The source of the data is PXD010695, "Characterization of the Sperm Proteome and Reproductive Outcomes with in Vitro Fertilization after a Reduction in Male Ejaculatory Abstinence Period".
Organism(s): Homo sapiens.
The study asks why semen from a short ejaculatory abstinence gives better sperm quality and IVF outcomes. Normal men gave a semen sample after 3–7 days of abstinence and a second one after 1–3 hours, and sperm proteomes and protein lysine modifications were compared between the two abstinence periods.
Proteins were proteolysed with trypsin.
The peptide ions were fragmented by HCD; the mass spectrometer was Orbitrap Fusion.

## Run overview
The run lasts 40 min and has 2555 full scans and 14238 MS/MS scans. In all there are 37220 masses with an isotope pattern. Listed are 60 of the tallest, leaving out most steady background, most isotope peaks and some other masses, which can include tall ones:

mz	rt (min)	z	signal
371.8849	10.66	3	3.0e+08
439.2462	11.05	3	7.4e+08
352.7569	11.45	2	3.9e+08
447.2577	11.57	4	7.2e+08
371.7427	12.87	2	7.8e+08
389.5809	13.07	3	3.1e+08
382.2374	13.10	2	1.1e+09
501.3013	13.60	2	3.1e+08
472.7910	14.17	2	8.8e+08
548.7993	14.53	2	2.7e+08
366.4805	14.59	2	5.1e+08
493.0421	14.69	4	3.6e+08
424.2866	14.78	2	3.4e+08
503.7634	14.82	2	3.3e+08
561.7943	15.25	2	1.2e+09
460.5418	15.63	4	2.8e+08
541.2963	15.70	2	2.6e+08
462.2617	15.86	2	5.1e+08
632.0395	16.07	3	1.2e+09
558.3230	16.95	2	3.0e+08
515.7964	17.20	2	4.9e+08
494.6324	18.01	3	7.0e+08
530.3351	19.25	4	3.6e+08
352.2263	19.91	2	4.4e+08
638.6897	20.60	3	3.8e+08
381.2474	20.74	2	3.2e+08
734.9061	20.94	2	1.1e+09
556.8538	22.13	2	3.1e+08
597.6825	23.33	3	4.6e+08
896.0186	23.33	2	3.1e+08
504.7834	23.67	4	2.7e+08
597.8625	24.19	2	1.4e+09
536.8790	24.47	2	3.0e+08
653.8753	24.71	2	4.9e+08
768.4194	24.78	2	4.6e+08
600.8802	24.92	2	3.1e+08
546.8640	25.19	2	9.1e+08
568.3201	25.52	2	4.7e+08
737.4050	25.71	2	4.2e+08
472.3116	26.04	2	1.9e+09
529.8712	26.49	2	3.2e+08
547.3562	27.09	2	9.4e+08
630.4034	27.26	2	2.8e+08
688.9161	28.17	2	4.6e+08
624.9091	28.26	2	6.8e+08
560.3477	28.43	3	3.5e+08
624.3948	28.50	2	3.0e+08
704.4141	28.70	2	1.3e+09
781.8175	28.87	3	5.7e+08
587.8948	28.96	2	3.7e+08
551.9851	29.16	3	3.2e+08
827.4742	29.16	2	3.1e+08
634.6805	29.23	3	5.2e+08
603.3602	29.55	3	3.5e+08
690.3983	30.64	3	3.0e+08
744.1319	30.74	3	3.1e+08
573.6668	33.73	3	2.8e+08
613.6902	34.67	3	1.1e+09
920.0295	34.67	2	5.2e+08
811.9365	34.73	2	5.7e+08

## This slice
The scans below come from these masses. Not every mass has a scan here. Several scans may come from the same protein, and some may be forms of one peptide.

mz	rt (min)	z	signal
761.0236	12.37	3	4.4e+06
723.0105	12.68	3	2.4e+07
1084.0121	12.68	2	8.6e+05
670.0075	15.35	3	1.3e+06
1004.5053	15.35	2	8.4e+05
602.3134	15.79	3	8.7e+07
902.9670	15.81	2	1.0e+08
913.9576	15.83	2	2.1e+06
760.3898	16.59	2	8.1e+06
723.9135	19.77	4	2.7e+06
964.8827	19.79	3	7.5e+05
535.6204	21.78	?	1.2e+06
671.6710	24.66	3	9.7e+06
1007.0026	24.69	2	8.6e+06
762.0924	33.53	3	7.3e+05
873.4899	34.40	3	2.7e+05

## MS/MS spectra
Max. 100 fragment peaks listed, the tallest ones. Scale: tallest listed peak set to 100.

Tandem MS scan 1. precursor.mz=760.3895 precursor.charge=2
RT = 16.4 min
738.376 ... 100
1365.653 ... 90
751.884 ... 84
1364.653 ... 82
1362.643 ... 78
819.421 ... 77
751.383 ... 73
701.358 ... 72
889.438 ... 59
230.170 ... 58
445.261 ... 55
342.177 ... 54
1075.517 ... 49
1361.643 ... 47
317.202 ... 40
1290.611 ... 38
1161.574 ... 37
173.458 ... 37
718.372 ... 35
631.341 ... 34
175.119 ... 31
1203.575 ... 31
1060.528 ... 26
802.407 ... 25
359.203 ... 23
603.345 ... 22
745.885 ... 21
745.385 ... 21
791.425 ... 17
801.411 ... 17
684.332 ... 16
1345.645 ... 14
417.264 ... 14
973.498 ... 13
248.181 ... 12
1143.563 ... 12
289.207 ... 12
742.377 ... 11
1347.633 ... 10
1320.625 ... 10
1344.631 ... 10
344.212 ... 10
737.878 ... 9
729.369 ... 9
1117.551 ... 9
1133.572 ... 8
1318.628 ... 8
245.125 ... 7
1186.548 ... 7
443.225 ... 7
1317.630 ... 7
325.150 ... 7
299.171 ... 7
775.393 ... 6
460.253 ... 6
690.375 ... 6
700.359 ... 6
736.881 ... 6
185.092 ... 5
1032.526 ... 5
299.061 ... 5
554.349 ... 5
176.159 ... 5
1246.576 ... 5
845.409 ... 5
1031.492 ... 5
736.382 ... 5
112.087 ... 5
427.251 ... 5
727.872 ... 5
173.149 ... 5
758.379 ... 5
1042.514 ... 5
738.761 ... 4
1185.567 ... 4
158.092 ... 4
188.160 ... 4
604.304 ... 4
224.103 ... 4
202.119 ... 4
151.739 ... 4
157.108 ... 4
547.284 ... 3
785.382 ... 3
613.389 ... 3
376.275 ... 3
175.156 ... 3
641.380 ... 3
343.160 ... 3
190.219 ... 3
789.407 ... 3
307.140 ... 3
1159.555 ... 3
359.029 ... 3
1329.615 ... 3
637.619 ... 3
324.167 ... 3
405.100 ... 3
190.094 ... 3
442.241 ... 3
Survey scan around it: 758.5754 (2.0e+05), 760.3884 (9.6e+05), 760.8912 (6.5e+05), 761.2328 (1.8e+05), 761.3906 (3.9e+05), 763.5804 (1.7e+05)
Interpretation: [TMT6plex]-SQWSTPGSTPSR
Confidence: secure
Annotation:
mz,ion
112.087,immonium R-NH3
157.108,y1-H2O+
158.092,y1-NH3+
175.119,y1+
185.092,PS internal
230.170,whole tag
245.125,y2-NH3+
289.207,a1+
317.202,b1+
342.177,y3-NH3+
343.160,STPG internal
359.203,y3+
417.264,a2+
427.251,b2-H2O+
442.241,y4-H2O+
443.225,y4-NH3+
445.261,b2+
460.253,y4+
547.284,y5+
603.345,a3+
604.304,y6+
631.341,b3+
684.332,y7-NH3+
690.375,a4+
700.359,b4-H2O+
701.358,y7+
718.372,b4+
751.383,prec-H2O++
751.884,prec-H2O++ M+1
785.382,y8-NH3+
791.425,a5+
801.411,b5-H2O+
802.407,y8+
819.421,b5+
889.438,y9+
973.498,b7+
1032.526,a8+
1042.514,b8-H2O+
1060.528,b8+
1075.517,y10+
1133.572,a9+
1143.563,b9-H2O+
1161.574,b9+
1185.567,y11-H2O+
1186.548,y11-NH3+
1203.575,y11+

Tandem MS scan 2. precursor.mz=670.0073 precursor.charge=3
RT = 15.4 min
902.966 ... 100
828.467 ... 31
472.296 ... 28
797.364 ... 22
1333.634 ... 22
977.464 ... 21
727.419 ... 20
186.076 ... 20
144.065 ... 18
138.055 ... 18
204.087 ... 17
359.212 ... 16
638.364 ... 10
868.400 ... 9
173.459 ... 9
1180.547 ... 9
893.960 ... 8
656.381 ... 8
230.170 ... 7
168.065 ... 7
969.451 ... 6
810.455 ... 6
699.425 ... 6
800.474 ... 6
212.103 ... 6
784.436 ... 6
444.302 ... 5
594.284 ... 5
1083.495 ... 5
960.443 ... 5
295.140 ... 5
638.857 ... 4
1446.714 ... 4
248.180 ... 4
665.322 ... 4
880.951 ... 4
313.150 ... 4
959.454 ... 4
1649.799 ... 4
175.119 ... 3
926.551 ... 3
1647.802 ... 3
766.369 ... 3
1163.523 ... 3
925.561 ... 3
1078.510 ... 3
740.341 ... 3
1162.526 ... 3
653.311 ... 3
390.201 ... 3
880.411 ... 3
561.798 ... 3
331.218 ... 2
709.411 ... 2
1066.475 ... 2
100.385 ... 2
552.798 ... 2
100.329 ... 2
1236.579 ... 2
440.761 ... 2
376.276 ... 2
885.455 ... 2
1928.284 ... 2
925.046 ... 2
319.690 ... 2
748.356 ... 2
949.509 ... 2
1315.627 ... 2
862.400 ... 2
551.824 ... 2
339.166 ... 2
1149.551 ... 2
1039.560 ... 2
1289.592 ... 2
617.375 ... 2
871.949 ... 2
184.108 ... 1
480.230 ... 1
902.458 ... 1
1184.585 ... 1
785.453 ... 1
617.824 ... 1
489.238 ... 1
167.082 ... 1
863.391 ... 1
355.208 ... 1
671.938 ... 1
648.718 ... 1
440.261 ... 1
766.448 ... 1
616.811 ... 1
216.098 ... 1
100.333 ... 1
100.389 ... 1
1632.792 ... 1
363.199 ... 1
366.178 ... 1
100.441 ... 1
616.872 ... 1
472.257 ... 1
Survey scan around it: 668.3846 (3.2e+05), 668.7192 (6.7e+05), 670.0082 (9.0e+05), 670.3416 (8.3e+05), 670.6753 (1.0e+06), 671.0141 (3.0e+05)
Interpretation: [TMT6plex]-ELPSATPNTAGSSSTR and O-linked sugar of composition HexNAc1 (+203.079 Da), position not fixed by the fragments
Confidence: probable
Annotation:
mz,ion
138.055,HexNAc fragment
144.065,HexNAc fragment
168.065,HexNAc-2H2O
175.119,y1+
184.108,PN-CO internal
186.076,HexNAc-H2O
204.087,HexNAc
212.103,PN internal
216.098,NT internal
230.170,whole tag
295.140,TPN-H2O internal
313.150,TPN internal
331.218,a1+
359.212,b1+
363.199,y3+
444.302,a2+
472.296,b2+
480.230,y10-H2O++
489.238,y10++
594.284,y6+
656.381,b4+
665.322,y7+
699.425,a5+
709.411,b5-H2O+
727.419,b5+
748.356,y8-H2O+
766.369,y8+
800.474,a6+
810.455,b6-H2O+
828.467,b6+
862.400,y9-H2O+
863.391,y9-NH3+
880.411,y9+
902.966,Y0++
959.454,y10-H2O+
960.443,y10-NH3+
977.464,y10+
1039.560,b8+
1078.510,y11+
1149.551,y12+
1236.579,y13+
1315.627,y14-H2O+
1333.634,y14+
1446.714,y15+

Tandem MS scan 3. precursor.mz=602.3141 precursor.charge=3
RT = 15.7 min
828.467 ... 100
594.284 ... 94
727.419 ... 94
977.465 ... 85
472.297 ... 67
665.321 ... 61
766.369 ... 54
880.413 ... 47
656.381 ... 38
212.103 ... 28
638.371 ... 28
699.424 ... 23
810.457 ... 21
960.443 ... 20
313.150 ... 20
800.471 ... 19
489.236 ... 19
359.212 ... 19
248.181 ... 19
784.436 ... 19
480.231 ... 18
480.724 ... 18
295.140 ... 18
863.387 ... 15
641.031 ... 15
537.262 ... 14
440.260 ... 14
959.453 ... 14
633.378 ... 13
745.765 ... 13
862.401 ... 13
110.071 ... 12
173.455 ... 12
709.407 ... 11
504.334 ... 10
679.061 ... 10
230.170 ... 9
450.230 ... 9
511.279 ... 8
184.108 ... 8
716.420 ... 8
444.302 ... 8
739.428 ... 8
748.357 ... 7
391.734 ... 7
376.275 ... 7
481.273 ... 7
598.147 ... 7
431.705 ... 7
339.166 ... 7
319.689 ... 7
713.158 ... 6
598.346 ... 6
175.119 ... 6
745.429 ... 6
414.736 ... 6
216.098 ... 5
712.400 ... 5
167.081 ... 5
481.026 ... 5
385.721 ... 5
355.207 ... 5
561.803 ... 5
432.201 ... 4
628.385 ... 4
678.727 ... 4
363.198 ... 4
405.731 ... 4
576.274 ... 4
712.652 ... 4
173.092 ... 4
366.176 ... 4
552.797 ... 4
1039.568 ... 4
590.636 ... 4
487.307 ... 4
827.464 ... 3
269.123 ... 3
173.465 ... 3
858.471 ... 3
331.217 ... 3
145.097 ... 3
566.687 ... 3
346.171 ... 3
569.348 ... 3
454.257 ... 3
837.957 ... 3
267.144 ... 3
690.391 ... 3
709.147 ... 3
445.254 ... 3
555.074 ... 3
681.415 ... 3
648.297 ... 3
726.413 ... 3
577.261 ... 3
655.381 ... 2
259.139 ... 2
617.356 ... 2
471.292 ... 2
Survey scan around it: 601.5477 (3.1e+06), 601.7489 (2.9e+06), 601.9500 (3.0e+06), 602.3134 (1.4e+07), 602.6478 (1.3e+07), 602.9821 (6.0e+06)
Interpretation: [TMT6plex]-ELPSATPNTAGSSSTR
Confidence: secure
Annotation:
mz,ion
145.097,AT-CO internal
173.092,AT internal
175.119,y1+
184.108,PN-CO internal
212.103,PN internal
216.098,NT internal
230.170,whole tag
259.139,y2-NH3+
295.140,TPN-H2O internal
313.150,TPN internal
331.217,a1+
346.171,y3-NH3+
359.212,b1+
363.198,y3+
431.705,y9-H2O++
432.201,y9-NH3++
444.302,a2+
450.230,y4+
472.297,b2+
480.231,y10-H2O++
480.724,y10-NH3++
489.236,y10++
537.262,y5+
569.348,b3+
576.274,y6-H2O+
577.261,y6-NH3+
594.284,y6+
628.385,a4+
638.371,b4-H2O+
648.297,y7-NH3+
656.381,b4+
665.321,y7+
699.424,a5+
709.407,b5-H2O+
727.419,b5+
748.357,y8-H2O+
766.369,y8+
800.471,a6+
810.457,b6-H2O+
828.467,b6+
862.401,y9-H2O+
863.387,y9-NH3+
880.413,y9+
959.453,y10-H2O+
960.443,y10-NH3+
977.465,y10+
1039.568,b8+

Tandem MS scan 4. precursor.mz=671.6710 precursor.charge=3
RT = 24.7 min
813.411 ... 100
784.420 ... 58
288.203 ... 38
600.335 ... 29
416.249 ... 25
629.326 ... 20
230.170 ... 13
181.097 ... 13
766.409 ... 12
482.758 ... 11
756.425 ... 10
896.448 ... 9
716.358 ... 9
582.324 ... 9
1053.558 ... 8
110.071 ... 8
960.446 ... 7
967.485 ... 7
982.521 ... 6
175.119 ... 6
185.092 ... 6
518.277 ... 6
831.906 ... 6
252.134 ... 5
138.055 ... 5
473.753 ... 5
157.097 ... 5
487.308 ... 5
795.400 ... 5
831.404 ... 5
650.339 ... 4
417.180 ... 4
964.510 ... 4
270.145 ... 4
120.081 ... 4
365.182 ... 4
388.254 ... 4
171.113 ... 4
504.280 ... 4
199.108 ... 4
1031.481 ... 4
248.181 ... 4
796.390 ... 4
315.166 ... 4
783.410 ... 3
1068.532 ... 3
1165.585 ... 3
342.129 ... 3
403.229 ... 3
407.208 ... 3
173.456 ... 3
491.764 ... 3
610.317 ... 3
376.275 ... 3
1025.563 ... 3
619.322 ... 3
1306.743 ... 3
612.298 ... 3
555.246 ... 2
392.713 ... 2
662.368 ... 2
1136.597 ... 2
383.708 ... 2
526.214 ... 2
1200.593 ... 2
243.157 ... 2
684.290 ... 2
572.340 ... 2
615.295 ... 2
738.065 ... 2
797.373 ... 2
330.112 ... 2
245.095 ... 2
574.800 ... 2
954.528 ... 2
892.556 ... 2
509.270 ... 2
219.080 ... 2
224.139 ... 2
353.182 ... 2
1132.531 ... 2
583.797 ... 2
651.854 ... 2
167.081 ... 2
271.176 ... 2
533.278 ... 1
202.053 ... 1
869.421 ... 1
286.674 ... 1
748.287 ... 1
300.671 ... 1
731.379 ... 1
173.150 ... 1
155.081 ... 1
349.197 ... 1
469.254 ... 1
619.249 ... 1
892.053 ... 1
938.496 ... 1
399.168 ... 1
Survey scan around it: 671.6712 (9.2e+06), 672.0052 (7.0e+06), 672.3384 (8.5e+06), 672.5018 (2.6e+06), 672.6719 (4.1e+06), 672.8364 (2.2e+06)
Interpretation: [TMT6plex]-WPSPSPTAM[Oxidation]PSPEDLR
Confidence: secure
Annotation:
mz,ion
157.097,PS-CO internal
167.081,PS-H2O internal
171.113,PT-CO internal
175.119,y1+
181.097,PT-H2O internal
185.092,PS internal
199.108,PT internal
219.080,AM[Oxidation] internal
230.170,whole tag
245.095,M[Oxidation]P internal
252.134,PTA-H2O internal
270.145,PTA internal
271.176,y2-NH3+
288.203,y2+
315.166,y5++
342.129,PED internal
388.254,a1+
403.229,y3+
407.208,y7++
416.249,b1+
417.180,PTAM[Oxidation] internal
526.214,PSPED internal
572.340,a3+
582.324,b3-H2O+
600.335,b3+
612.298,y5-NH3+
615.295,y11++
629.326,y5+
650.339,prec-CH4SO+++
716.358,y6+
756.425,a5+
766.409,b5-H2O+
784.420,b5+
795.400,y7-H2O+
796.390,y7-NH3+
813.411,y7+
896.448,y8-CH4SO+
954.528,a7+
960.446,y8+
964.510,b7-H2O+
967.485,y9-CH4SO+
982.521,b7+
1025.563,a8+
1031.481,y9+
1053.558,b8+
1068.532,y10-CH4SO+
1132.531,y10+
1136.597,b9-CH4SO+
1165.585,y11-CH4SO+
1200.593,b9+

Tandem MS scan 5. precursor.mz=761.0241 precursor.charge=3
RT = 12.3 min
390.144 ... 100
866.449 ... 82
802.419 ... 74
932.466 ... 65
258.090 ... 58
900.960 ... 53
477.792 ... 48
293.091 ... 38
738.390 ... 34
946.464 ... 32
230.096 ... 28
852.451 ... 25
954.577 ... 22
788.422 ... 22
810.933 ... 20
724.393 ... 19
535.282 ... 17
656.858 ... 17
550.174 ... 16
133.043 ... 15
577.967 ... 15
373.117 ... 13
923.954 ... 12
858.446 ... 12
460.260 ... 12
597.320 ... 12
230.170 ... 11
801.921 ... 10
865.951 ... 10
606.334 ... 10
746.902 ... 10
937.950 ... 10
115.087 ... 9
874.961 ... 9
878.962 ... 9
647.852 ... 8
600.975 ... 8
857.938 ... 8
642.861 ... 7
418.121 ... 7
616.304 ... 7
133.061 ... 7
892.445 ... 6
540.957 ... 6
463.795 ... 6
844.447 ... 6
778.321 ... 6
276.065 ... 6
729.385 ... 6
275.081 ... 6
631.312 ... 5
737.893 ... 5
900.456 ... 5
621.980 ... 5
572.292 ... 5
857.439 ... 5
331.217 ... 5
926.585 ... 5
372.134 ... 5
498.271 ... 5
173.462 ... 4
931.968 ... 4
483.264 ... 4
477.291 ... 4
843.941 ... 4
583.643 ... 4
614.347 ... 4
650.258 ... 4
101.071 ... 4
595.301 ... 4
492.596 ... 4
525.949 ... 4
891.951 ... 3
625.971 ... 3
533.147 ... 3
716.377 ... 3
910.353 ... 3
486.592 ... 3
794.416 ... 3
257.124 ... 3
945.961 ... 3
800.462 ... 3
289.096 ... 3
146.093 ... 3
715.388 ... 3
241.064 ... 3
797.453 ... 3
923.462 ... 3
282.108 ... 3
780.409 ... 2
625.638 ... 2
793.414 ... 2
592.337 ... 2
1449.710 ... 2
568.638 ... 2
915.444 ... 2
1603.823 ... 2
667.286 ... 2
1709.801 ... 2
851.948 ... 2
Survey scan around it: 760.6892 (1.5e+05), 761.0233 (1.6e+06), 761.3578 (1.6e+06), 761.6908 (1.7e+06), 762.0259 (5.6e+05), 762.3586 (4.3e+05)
Interpretation: [TMT6plex]-TEHK[TMT6plex]PC[Carbamidomethyl]TYQQC[Carbamidomethyl]PC[Carbamidomethyl]N
Confidence: secure
Annotation:
mz,ion
101.071,immonium Q
133.043,immonium C(cam)
133.061,y1+
230.096,PC[Carbamidomethyl]-CO internal
230.170,whole tag
257.124,QQ internal
258.090,PC[Carbamidomethyl] internal
275.081,y2-H2O+
276.065,y2-NH3+
289.096,QC[Carbamidomethyl] internal
293.091,y2+
331.217,b1+
372.134,y3-H2O+
373.117,y3-NH3+
390.144,y3+
418.121,C[Carbamidomethyl]PC[Carbamidomethyl] internal
460.260,b2+
477.792,b4++
533.147,y4-NH3+
550.174,y4+
597.320,b3+
606.334,b6++
647.852,b7-H2O++
650.258,PC[Carbamidomethyl]TYQ internal
656.858,b7++
729.385,b8-H2O++
738.390,b8++
778.321,PC[Carbamidomethyl]TYQQ internal
793.414,b9-H2O++
802.419,b9++
857.439,b10-H2O++
857.938,b10-NH3++
858.446,b10-NH3++ M+1
866.449,b10++
926.585,a4+
937.950,b11-NH3++
946.464,b11++
954.577,b4+
1603.823,b9+

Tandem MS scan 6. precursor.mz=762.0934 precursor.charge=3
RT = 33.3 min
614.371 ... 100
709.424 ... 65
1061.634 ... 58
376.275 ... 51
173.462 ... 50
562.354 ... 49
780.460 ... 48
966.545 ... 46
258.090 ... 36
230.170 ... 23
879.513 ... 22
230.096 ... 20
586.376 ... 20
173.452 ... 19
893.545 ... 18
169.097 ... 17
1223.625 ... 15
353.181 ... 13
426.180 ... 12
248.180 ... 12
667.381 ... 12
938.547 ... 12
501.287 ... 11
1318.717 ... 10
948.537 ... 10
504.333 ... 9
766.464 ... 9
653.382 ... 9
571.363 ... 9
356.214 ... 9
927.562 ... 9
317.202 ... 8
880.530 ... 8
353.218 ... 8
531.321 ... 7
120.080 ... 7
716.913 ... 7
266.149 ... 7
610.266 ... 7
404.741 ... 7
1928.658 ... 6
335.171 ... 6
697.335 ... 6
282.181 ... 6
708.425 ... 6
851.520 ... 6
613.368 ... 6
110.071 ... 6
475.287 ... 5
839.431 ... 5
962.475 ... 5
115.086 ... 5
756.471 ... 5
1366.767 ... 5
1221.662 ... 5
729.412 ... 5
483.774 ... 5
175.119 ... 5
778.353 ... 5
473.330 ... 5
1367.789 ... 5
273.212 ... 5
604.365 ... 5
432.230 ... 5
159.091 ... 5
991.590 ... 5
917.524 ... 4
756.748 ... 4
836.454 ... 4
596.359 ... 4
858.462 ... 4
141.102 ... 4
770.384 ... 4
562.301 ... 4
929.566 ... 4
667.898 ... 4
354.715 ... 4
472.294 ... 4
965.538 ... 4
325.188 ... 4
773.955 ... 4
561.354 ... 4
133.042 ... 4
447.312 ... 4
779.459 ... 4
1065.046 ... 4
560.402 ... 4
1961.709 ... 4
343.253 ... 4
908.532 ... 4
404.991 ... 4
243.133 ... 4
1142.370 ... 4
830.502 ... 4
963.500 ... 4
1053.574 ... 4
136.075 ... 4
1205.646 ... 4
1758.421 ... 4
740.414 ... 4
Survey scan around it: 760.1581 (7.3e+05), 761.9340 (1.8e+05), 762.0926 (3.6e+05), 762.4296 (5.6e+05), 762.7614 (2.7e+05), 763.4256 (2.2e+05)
Interpretation: [TMT6plex]-SPSLPPASPC[Carbamidomethyl]PALAFWK[TMT6plex]
Confidence: secure
Annotation:
mz,ion
120.080,immonium F
133.042,immonium C(cam)
141.102,PA-CO internal
159.091,immonium W
169.097,PA internal
230.096,PC[Carbamidomethyl]-CO internal
230.170,whole tag
258.090,PC[Carbamidomethyl] internal
266.149,PPA internal
282.181,PAL internal
317.202,b1+
353.181,PPAS internal
353.218,PALA internal
376.275,y1+
426.180,PC[Carbamidomethyl]PA internal
501.287,b3+
531.321,y7++
562.354,y2+
586.376,a4+
596.359,b4-H2O+
610.266,PPASPC[Carbamidomethyl] internal
614.371,b4+
709.424,y3+
780.460,y4+
851.520,a7+
879.513,b7+
893.545,y5+
938.547,a8+
948.537,b8-H2O+
966.545,b8+
1061.634,y7+
1221.662,y8+
1223.625,b10+
1318.717,y9+

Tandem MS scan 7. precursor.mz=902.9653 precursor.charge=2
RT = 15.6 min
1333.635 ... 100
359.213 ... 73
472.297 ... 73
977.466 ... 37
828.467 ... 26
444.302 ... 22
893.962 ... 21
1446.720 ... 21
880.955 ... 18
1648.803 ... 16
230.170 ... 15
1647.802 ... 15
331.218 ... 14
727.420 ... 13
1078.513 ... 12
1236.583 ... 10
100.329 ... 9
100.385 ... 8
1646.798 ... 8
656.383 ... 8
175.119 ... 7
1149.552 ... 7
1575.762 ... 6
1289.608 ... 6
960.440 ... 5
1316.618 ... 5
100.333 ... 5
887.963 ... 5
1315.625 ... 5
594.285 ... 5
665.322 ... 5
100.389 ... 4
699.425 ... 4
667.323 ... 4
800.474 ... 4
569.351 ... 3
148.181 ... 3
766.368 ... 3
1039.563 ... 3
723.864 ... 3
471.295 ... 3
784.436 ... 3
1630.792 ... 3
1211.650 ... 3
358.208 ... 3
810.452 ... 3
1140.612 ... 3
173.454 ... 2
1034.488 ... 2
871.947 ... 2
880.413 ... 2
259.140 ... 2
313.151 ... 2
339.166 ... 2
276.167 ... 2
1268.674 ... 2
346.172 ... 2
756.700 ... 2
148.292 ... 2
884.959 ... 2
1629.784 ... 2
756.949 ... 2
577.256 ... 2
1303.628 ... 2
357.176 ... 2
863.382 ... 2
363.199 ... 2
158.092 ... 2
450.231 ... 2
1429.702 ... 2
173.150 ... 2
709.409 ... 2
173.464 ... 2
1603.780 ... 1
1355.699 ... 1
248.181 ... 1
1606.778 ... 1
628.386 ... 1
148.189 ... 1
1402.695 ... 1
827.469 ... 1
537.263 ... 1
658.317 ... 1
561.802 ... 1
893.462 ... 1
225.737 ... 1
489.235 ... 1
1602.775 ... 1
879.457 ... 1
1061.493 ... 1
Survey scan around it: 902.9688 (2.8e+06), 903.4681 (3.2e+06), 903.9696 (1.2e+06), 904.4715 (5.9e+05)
The same neutral mass as scan 3, in a different charge state and at about the same time. Shared peaks include that scan's y4+, y5+, y6+, y7+, y8+, y9+, y10+ and y10++.
Interpretation: [TMT6plex]-ELPSATPNTAGSSSTR
Confidence: secure
Annotation:
mz,ion
158.092,y1-NH3+
175.119,y1+
230.170,whole tag
259.140,y2-NH3+
276.167,y2+
313.151,TPN internal
331.218,a1+
346.172,y3-NH3+
357.176,PSAT internal
359.213,b1+
363.199,y3+
444.302,a2+
450.231,y4+
472.297,b2+
489.235,y10++
537.263,y5+
569.351,b3+
577.256,y6-NH3+
594.285,y6+
628.386,a4+
656.383,b4+
658.317,y14-H2O++
665.322,y7+
667.323,y14++
699.425,a5+
709.409,b5-H2O+
723.864,y15++
727.420,b5+
766.368,y8+
800.474,a6+
810.452,b6-H2O+
828.467,b6+
863.382,y9-NH3+
880.413,y9+
893.962,prec-H2O++
960.440,y10-NH3+
977.466,y10+
1039.563,b8+
1061.493,y11-NH3+
1078.513,y11+
1140.612,b9+
1149.552,y12+
1211.650,b10+
1236.583,y13+
1268.674,b11+
1315.625,y14-H2O+
1316.618,y14-NH3+
1333.635,y14+
1355.699,b12+
1429.702,y15-NH3+
1446.720,y15+

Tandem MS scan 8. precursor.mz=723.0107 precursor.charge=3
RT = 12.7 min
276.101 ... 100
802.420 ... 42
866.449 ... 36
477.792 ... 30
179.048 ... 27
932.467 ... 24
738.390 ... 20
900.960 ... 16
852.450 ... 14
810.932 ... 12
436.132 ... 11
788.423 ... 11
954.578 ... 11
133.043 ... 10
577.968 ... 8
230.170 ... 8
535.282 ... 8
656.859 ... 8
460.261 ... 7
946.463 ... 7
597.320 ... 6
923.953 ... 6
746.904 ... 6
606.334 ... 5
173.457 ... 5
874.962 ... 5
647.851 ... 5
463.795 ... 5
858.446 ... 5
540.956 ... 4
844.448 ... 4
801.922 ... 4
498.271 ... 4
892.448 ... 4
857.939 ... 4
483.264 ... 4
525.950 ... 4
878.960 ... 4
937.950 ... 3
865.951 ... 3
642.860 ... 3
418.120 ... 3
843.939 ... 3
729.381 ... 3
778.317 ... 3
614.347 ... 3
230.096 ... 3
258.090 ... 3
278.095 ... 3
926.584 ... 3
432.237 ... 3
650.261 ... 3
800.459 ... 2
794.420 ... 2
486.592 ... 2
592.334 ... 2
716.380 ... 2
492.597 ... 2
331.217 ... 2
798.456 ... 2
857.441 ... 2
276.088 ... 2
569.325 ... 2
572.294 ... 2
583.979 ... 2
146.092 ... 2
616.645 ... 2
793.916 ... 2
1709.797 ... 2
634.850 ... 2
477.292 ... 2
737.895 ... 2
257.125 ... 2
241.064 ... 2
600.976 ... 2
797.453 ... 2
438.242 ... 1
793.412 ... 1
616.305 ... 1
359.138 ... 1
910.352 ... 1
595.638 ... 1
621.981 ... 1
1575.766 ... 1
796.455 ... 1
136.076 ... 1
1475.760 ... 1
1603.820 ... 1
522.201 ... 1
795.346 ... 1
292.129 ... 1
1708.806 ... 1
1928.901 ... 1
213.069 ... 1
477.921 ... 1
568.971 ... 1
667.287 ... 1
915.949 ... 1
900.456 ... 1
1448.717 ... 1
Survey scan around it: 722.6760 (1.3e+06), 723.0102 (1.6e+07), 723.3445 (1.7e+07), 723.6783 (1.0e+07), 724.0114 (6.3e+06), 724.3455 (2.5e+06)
Against scan 5, the neutral mass is about 114.04 Da lighter. Shared peaks include that scan's b4++, b6++, b7++, b8++, b9+, b9++, b10++ and b11++. Shifted by that mass: scan 5's y2+ to 179.048 (y1+ here), y3+ to 276.101 (y2+ here), y4+ to 436.132 (y3+ here).
Interpretation: [TMT6plex]-TEHK[TMT6plex]PC[Carbamidomethyl]TYQQC[Carbamidomethyl]PC[Carbamidomethyl]
Confidence: secure
Annotation:
mz,ion
133.043,immonium C(cam)
136.076,immonium Y
179.048,y1+
230.170,whole tag
257.125,QQ internal
258.090,y2-H2O+
276.101,y2+
292.129,YQ internal
331.217,b1+
359.138,PC[Carbamidomethyl]T internal
418.120,y3-H2O+
436.132,y3+
460.261,b2+
477.792,b4++
522.201,PC[Carbamidomethyl]TY internal
569.325,a3+
597.320,b3+
606.334,b6++
647.851,b7-H2O++
650.261,PC[Carbamidomethyl]TYQ internal
656.859,b7++
729.381,b8-H2O++
738.390,b8++
778.317,PC[Carbamidomethyl]TYQQ internal
793.412,b9-H2O++
793.916,b9-H2O++ M+1
794.420,b9-H2O++ M+2
802.420,b9++
857.441,b10-H2O++
857.939,b10-NH3++
858.446,b10-NH3++ M+1
866.449,b10++
926.584,a4+
937.950,b11-NH3++
946.463,b11++
954.578,b4+
1475.760,b8+
1603.820,b9+

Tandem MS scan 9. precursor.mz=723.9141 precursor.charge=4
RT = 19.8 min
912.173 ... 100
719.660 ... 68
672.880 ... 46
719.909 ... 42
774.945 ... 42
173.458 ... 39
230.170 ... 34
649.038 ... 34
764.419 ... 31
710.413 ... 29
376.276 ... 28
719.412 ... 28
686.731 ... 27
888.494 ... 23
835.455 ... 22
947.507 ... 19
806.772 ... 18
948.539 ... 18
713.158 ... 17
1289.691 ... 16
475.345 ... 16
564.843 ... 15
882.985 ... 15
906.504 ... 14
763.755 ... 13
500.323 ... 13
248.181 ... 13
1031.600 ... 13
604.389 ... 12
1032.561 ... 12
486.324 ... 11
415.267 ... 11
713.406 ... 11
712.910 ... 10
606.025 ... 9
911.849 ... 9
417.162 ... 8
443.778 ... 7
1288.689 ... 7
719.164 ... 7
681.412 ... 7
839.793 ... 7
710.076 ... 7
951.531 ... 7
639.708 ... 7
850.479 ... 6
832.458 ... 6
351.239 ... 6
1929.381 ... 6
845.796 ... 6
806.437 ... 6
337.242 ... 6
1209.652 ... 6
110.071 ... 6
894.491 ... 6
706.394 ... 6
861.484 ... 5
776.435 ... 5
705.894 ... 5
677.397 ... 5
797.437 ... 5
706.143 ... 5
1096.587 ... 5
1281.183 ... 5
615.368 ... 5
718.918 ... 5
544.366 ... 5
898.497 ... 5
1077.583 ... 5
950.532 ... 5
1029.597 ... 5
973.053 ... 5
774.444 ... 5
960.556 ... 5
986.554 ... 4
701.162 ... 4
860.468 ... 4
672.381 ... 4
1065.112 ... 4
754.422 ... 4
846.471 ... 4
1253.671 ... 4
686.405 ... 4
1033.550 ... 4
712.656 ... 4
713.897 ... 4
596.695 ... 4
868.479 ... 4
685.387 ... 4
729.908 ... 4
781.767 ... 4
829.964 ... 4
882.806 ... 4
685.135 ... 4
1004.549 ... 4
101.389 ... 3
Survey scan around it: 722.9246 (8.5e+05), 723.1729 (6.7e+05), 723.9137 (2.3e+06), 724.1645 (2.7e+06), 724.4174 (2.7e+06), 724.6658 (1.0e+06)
Interpretation: [TMT6plex]-NK[TMT6plex]QGLETDNK[TMT6plex]ELAC[Carbamidomethyl]EVK[TMT6plex]
Confidence: secure
Annotation:
mz,ion
230.170,whole tag
351.239,b2++
376.276,y1+
415.267,b3++
443.778,b4++
475.345,y2+
486.324,K[TMT6plex]Q internal
500.323,b5++
564.843,b6++
604.389,y3+
606.025,b10+++
615.368,b7++
649.038,b11+++
672.880,b8++
686.731,b12+++
710.413,b13+++
719.412,prec-H2O++++
719.660,prec-NH3++++
719.909,prec-NH3++++ M+1
729.908,b9++
763.755,b14+++
764.419,y4+
774.945,y9++
806.772,b15+++
832.458,y10++
835.455,y5+
839.793,b16+++
850.479,y16+++
882.985,y11++
947.507,y12++
948.539,y6+
973.053,b11++
1029.597,b12++
1032.561,y14++
1065.112,b13++
1077.583,y7+
1096.587,y15++
1209.652,b15++

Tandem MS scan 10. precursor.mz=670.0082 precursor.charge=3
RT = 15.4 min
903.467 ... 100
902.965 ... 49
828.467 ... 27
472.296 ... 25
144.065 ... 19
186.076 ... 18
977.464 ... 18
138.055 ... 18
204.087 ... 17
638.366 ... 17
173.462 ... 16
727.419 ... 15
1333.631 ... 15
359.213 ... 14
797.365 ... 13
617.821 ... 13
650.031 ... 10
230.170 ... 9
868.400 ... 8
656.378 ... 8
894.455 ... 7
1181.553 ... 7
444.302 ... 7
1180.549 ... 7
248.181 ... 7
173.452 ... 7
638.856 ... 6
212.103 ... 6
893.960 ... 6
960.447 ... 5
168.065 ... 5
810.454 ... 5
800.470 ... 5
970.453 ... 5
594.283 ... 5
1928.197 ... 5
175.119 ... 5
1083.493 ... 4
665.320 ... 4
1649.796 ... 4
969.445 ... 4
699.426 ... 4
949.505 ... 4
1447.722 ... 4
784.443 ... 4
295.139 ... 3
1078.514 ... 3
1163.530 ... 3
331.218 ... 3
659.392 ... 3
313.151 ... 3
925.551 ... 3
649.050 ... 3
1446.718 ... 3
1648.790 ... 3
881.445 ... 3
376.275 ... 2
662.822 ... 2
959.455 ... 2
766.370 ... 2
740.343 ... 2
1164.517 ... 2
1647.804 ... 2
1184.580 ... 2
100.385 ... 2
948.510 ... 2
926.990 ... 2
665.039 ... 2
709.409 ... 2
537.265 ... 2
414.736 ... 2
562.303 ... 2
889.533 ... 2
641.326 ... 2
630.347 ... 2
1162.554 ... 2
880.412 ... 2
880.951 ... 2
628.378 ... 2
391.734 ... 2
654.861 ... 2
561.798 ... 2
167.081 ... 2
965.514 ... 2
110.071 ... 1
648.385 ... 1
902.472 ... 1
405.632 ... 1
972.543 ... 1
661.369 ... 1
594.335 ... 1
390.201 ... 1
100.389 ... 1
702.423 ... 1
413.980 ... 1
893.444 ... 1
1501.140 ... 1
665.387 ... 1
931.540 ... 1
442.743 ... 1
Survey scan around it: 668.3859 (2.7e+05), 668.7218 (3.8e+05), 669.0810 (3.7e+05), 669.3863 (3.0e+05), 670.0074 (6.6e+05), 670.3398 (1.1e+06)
Interpretation: [TMT6plex]-ELPSATPNTAGSSSTR + O-linked sugar of composition HexNAc1 (+203.079 Da) (site open)
Confidence: probable
Annotation:
mz,ion
138.055,HexNAc fragment
144.065,HexNAc fragment
168.065,HexNAc-2H2O
175.119,y1+
186.076,HexNAc-H2O
204.087,HexNAc
212.103,PN internal
230.170,whole tag
295.139,TPN-H2O internal
313.151,TPN internal
331.218,a1+
359.213,b1+
444.302,a2+
472.296,b2+
537.265,y5+
594.283,y6+
638.366,b4-H2O+
656.378,b4+
665.320,y7+
699.426,a5+
709.409,b5-H2O+
727.419,b5+
766.370,y8+
800.470,a6+
810.454,b6-H2O+
828.467,b6+
880.412,y9+
902.965,Y0++
903.467,Y0++ M+1
959.455,y10-H2O+
977.464,y10+
1078.514,y11+
1333.631,y14+
1446.718,y15+
1447.722,y15+ M+1

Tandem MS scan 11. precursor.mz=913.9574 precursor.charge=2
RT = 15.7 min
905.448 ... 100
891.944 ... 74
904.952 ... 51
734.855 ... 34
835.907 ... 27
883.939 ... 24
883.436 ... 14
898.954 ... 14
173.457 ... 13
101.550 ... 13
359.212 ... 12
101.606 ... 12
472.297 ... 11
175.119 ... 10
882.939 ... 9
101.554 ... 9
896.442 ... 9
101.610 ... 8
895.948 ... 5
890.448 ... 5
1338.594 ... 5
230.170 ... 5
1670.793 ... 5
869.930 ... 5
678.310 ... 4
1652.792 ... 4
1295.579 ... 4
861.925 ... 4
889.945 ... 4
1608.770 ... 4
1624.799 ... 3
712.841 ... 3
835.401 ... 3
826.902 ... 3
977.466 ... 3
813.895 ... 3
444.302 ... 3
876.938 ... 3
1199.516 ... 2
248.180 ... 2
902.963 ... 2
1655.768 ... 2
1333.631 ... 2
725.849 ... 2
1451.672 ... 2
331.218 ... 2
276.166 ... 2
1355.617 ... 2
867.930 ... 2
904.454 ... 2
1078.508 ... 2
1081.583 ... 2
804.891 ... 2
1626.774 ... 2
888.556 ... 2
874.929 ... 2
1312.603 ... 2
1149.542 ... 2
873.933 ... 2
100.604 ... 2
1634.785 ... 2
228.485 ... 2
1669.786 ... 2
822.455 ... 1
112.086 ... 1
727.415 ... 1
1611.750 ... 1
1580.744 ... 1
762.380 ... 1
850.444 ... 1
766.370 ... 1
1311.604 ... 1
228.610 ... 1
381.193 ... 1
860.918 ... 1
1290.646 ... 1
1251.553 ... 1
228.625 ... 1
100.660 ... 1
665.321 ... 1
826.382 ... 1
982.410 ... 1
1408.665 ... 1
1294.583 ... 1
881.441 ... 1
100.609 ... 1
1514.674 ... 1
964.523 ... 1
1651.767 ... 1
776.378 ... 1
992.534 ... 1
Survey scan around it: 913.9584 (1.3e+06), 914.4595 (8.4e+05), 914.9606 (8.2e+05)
Interpretation: unknown

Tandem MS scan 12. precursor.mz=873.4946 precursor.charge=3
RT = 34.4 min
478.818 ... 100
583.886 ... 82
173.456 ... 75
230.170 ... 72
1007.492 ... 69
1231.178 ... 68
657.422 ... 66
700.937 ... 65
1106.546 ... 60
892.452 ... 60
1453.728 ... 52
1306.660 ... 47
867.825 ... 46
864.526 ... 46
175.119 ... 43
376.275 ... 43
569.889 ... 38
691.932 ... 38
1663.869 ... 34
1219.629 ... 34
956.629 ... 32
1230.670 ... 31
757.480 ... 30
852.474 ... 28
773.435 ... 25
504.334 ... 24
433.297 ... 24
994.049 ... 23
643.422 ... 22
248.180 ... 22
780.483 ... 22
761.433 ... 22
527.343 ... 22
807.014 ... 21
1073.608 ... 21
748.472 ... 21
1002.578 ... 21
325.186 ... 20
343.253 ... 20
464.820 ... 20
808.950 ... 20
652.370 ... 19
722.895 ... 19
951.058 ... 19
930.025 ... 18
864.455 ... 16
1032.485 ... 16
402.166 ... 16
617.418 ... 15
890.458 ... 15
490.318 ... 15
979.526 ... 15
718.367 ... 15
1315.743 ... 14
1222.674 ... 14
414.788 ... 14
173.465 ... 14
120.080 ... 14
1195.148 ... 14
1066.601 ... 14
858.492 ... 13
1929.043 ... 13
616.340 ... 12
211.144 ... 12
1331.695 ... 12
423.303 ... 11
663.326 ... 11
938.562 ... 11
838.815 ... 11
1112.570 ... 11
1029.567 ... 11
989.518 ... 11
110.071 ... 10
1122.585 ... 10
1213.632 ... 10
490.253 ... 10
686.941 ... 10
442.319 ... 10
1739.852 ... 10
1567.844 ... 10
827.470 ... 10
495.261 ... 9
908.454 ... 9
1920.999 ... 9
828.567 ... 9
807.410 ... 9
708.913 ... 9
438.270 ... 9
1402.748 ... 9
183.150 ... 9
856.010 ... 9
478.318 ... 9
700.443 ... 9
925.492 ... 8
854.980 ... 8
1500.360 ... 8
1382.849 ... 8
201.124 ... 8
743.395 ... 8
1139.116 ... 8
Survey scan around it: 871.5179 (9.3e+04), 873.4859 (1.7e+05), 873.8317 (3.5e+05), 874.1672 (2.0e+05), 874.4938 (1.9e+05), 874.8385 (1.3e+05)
Interpretation: [TMT6plex]-MEIDLK[TMT6plex]DLEAQIEAANK[TMT6plex]
Confidence: secure
Annotation:
mz,ion
230.170,whole tag
376.275,y1+
490.253,b2+
490.318,y2+
652.370,b7++
708.913,b8++
718.367,b4+
761.433,y5+
773.435,b9++
808.950,b10++
867.825,prec-NH3+++
951.058,y13++
994.049,b13++
1002.578,y7+
1029.567,b14++
1073.608,y8+
1315.743,y10+

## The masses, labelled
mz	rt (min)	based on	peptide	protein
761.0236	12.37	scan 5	[TMT6plex]-TEHK[TMT6plex]PC[Carbamidomethyl]TYQQC[Carbamidomethyl]PC[Carbamidomethyl]N	MENT
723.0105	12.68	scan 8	[TMT6plex]-TEHK[TMT6plex]PC[Carbamidomethyl]TYQQC[Carbamidomethyl]PC[Carbamidomethyl]	MENT
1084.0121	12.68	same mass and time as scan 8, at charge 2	[TMT6plex]-TEHK[TMT6plex]PC[Carbamidomethyl]TYQQC[Carbamidomethyl]PC[Carbamidomethyl]	MENT
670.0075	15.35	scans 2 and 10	[TMT6plex]-ELPSATPNTAGSSSTR and O-linked sugar of composition HexNAc1 (+203.079 Da), position not fixed by the fragments	MENT
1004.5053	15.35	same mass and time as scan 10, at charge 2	[TMT6plex]-ELPSATPNTAGSSSTR, carrying O-linked sugar of composition HexNAc1 (+203.079 Da) at an undetermined site	MENT
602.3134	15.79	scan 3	[TMT6plex]-ELPSATPNTAGSSSTR	MENT
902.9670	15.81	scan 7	[TMT6plex]-ELPSATPNTAGSSSTR	MENT
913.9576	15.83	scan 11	no label	-
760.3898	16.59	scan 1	[TMT6plex]-SQWSTPGSTPSR	MENT
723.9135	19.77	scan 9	[TMT6plex]-NK[TMT6plex]QGLETDNK[TMT6plex]ELAC[Carbamidomethyl]EVK[TMT6plex]	MYH10
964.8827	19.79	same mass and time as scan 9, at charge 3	[TMT6plex]-NK[TMT6plex]QGLETDNK[TMT6plex]ELAC[Carbamidomethyl]EVK[TMT6plex]	MYH10
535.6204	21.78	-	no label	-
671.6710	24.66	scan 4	[TMT6plex]-WPSPSPTAM[Oxidation]PSPEDLR	MENT
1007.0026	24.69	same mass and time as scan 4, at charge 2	[TMT6plex]-WPSPSPTAM[Oxidation]PSPEDLR	MENT
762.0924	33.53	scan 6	[TMT6plex]-SPSLPPASPC[Carbamidomethyl]PALAFWK[TMT6plex]	MENT
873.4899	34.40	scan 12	[TMT6plex]-MEIDLK[TMT6plex]DLEAQIEAANK[TMT6plex]	MYH10

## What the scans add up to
- Scans 1, 2, 3, 4, 5, 6, 7, 8 and 10: 6 peptides of Protein MENT (MENT, Q9BUN1). These scans cover residues 123-138, 173-200, 243-256 and 297-313 of its 341 residues.
- Scans 9 and 12: 2 peptides of Myosin-10 (MYH10, P35580). These scans cover residues 1225-1241 and 1622-1638 of its 1976 residues.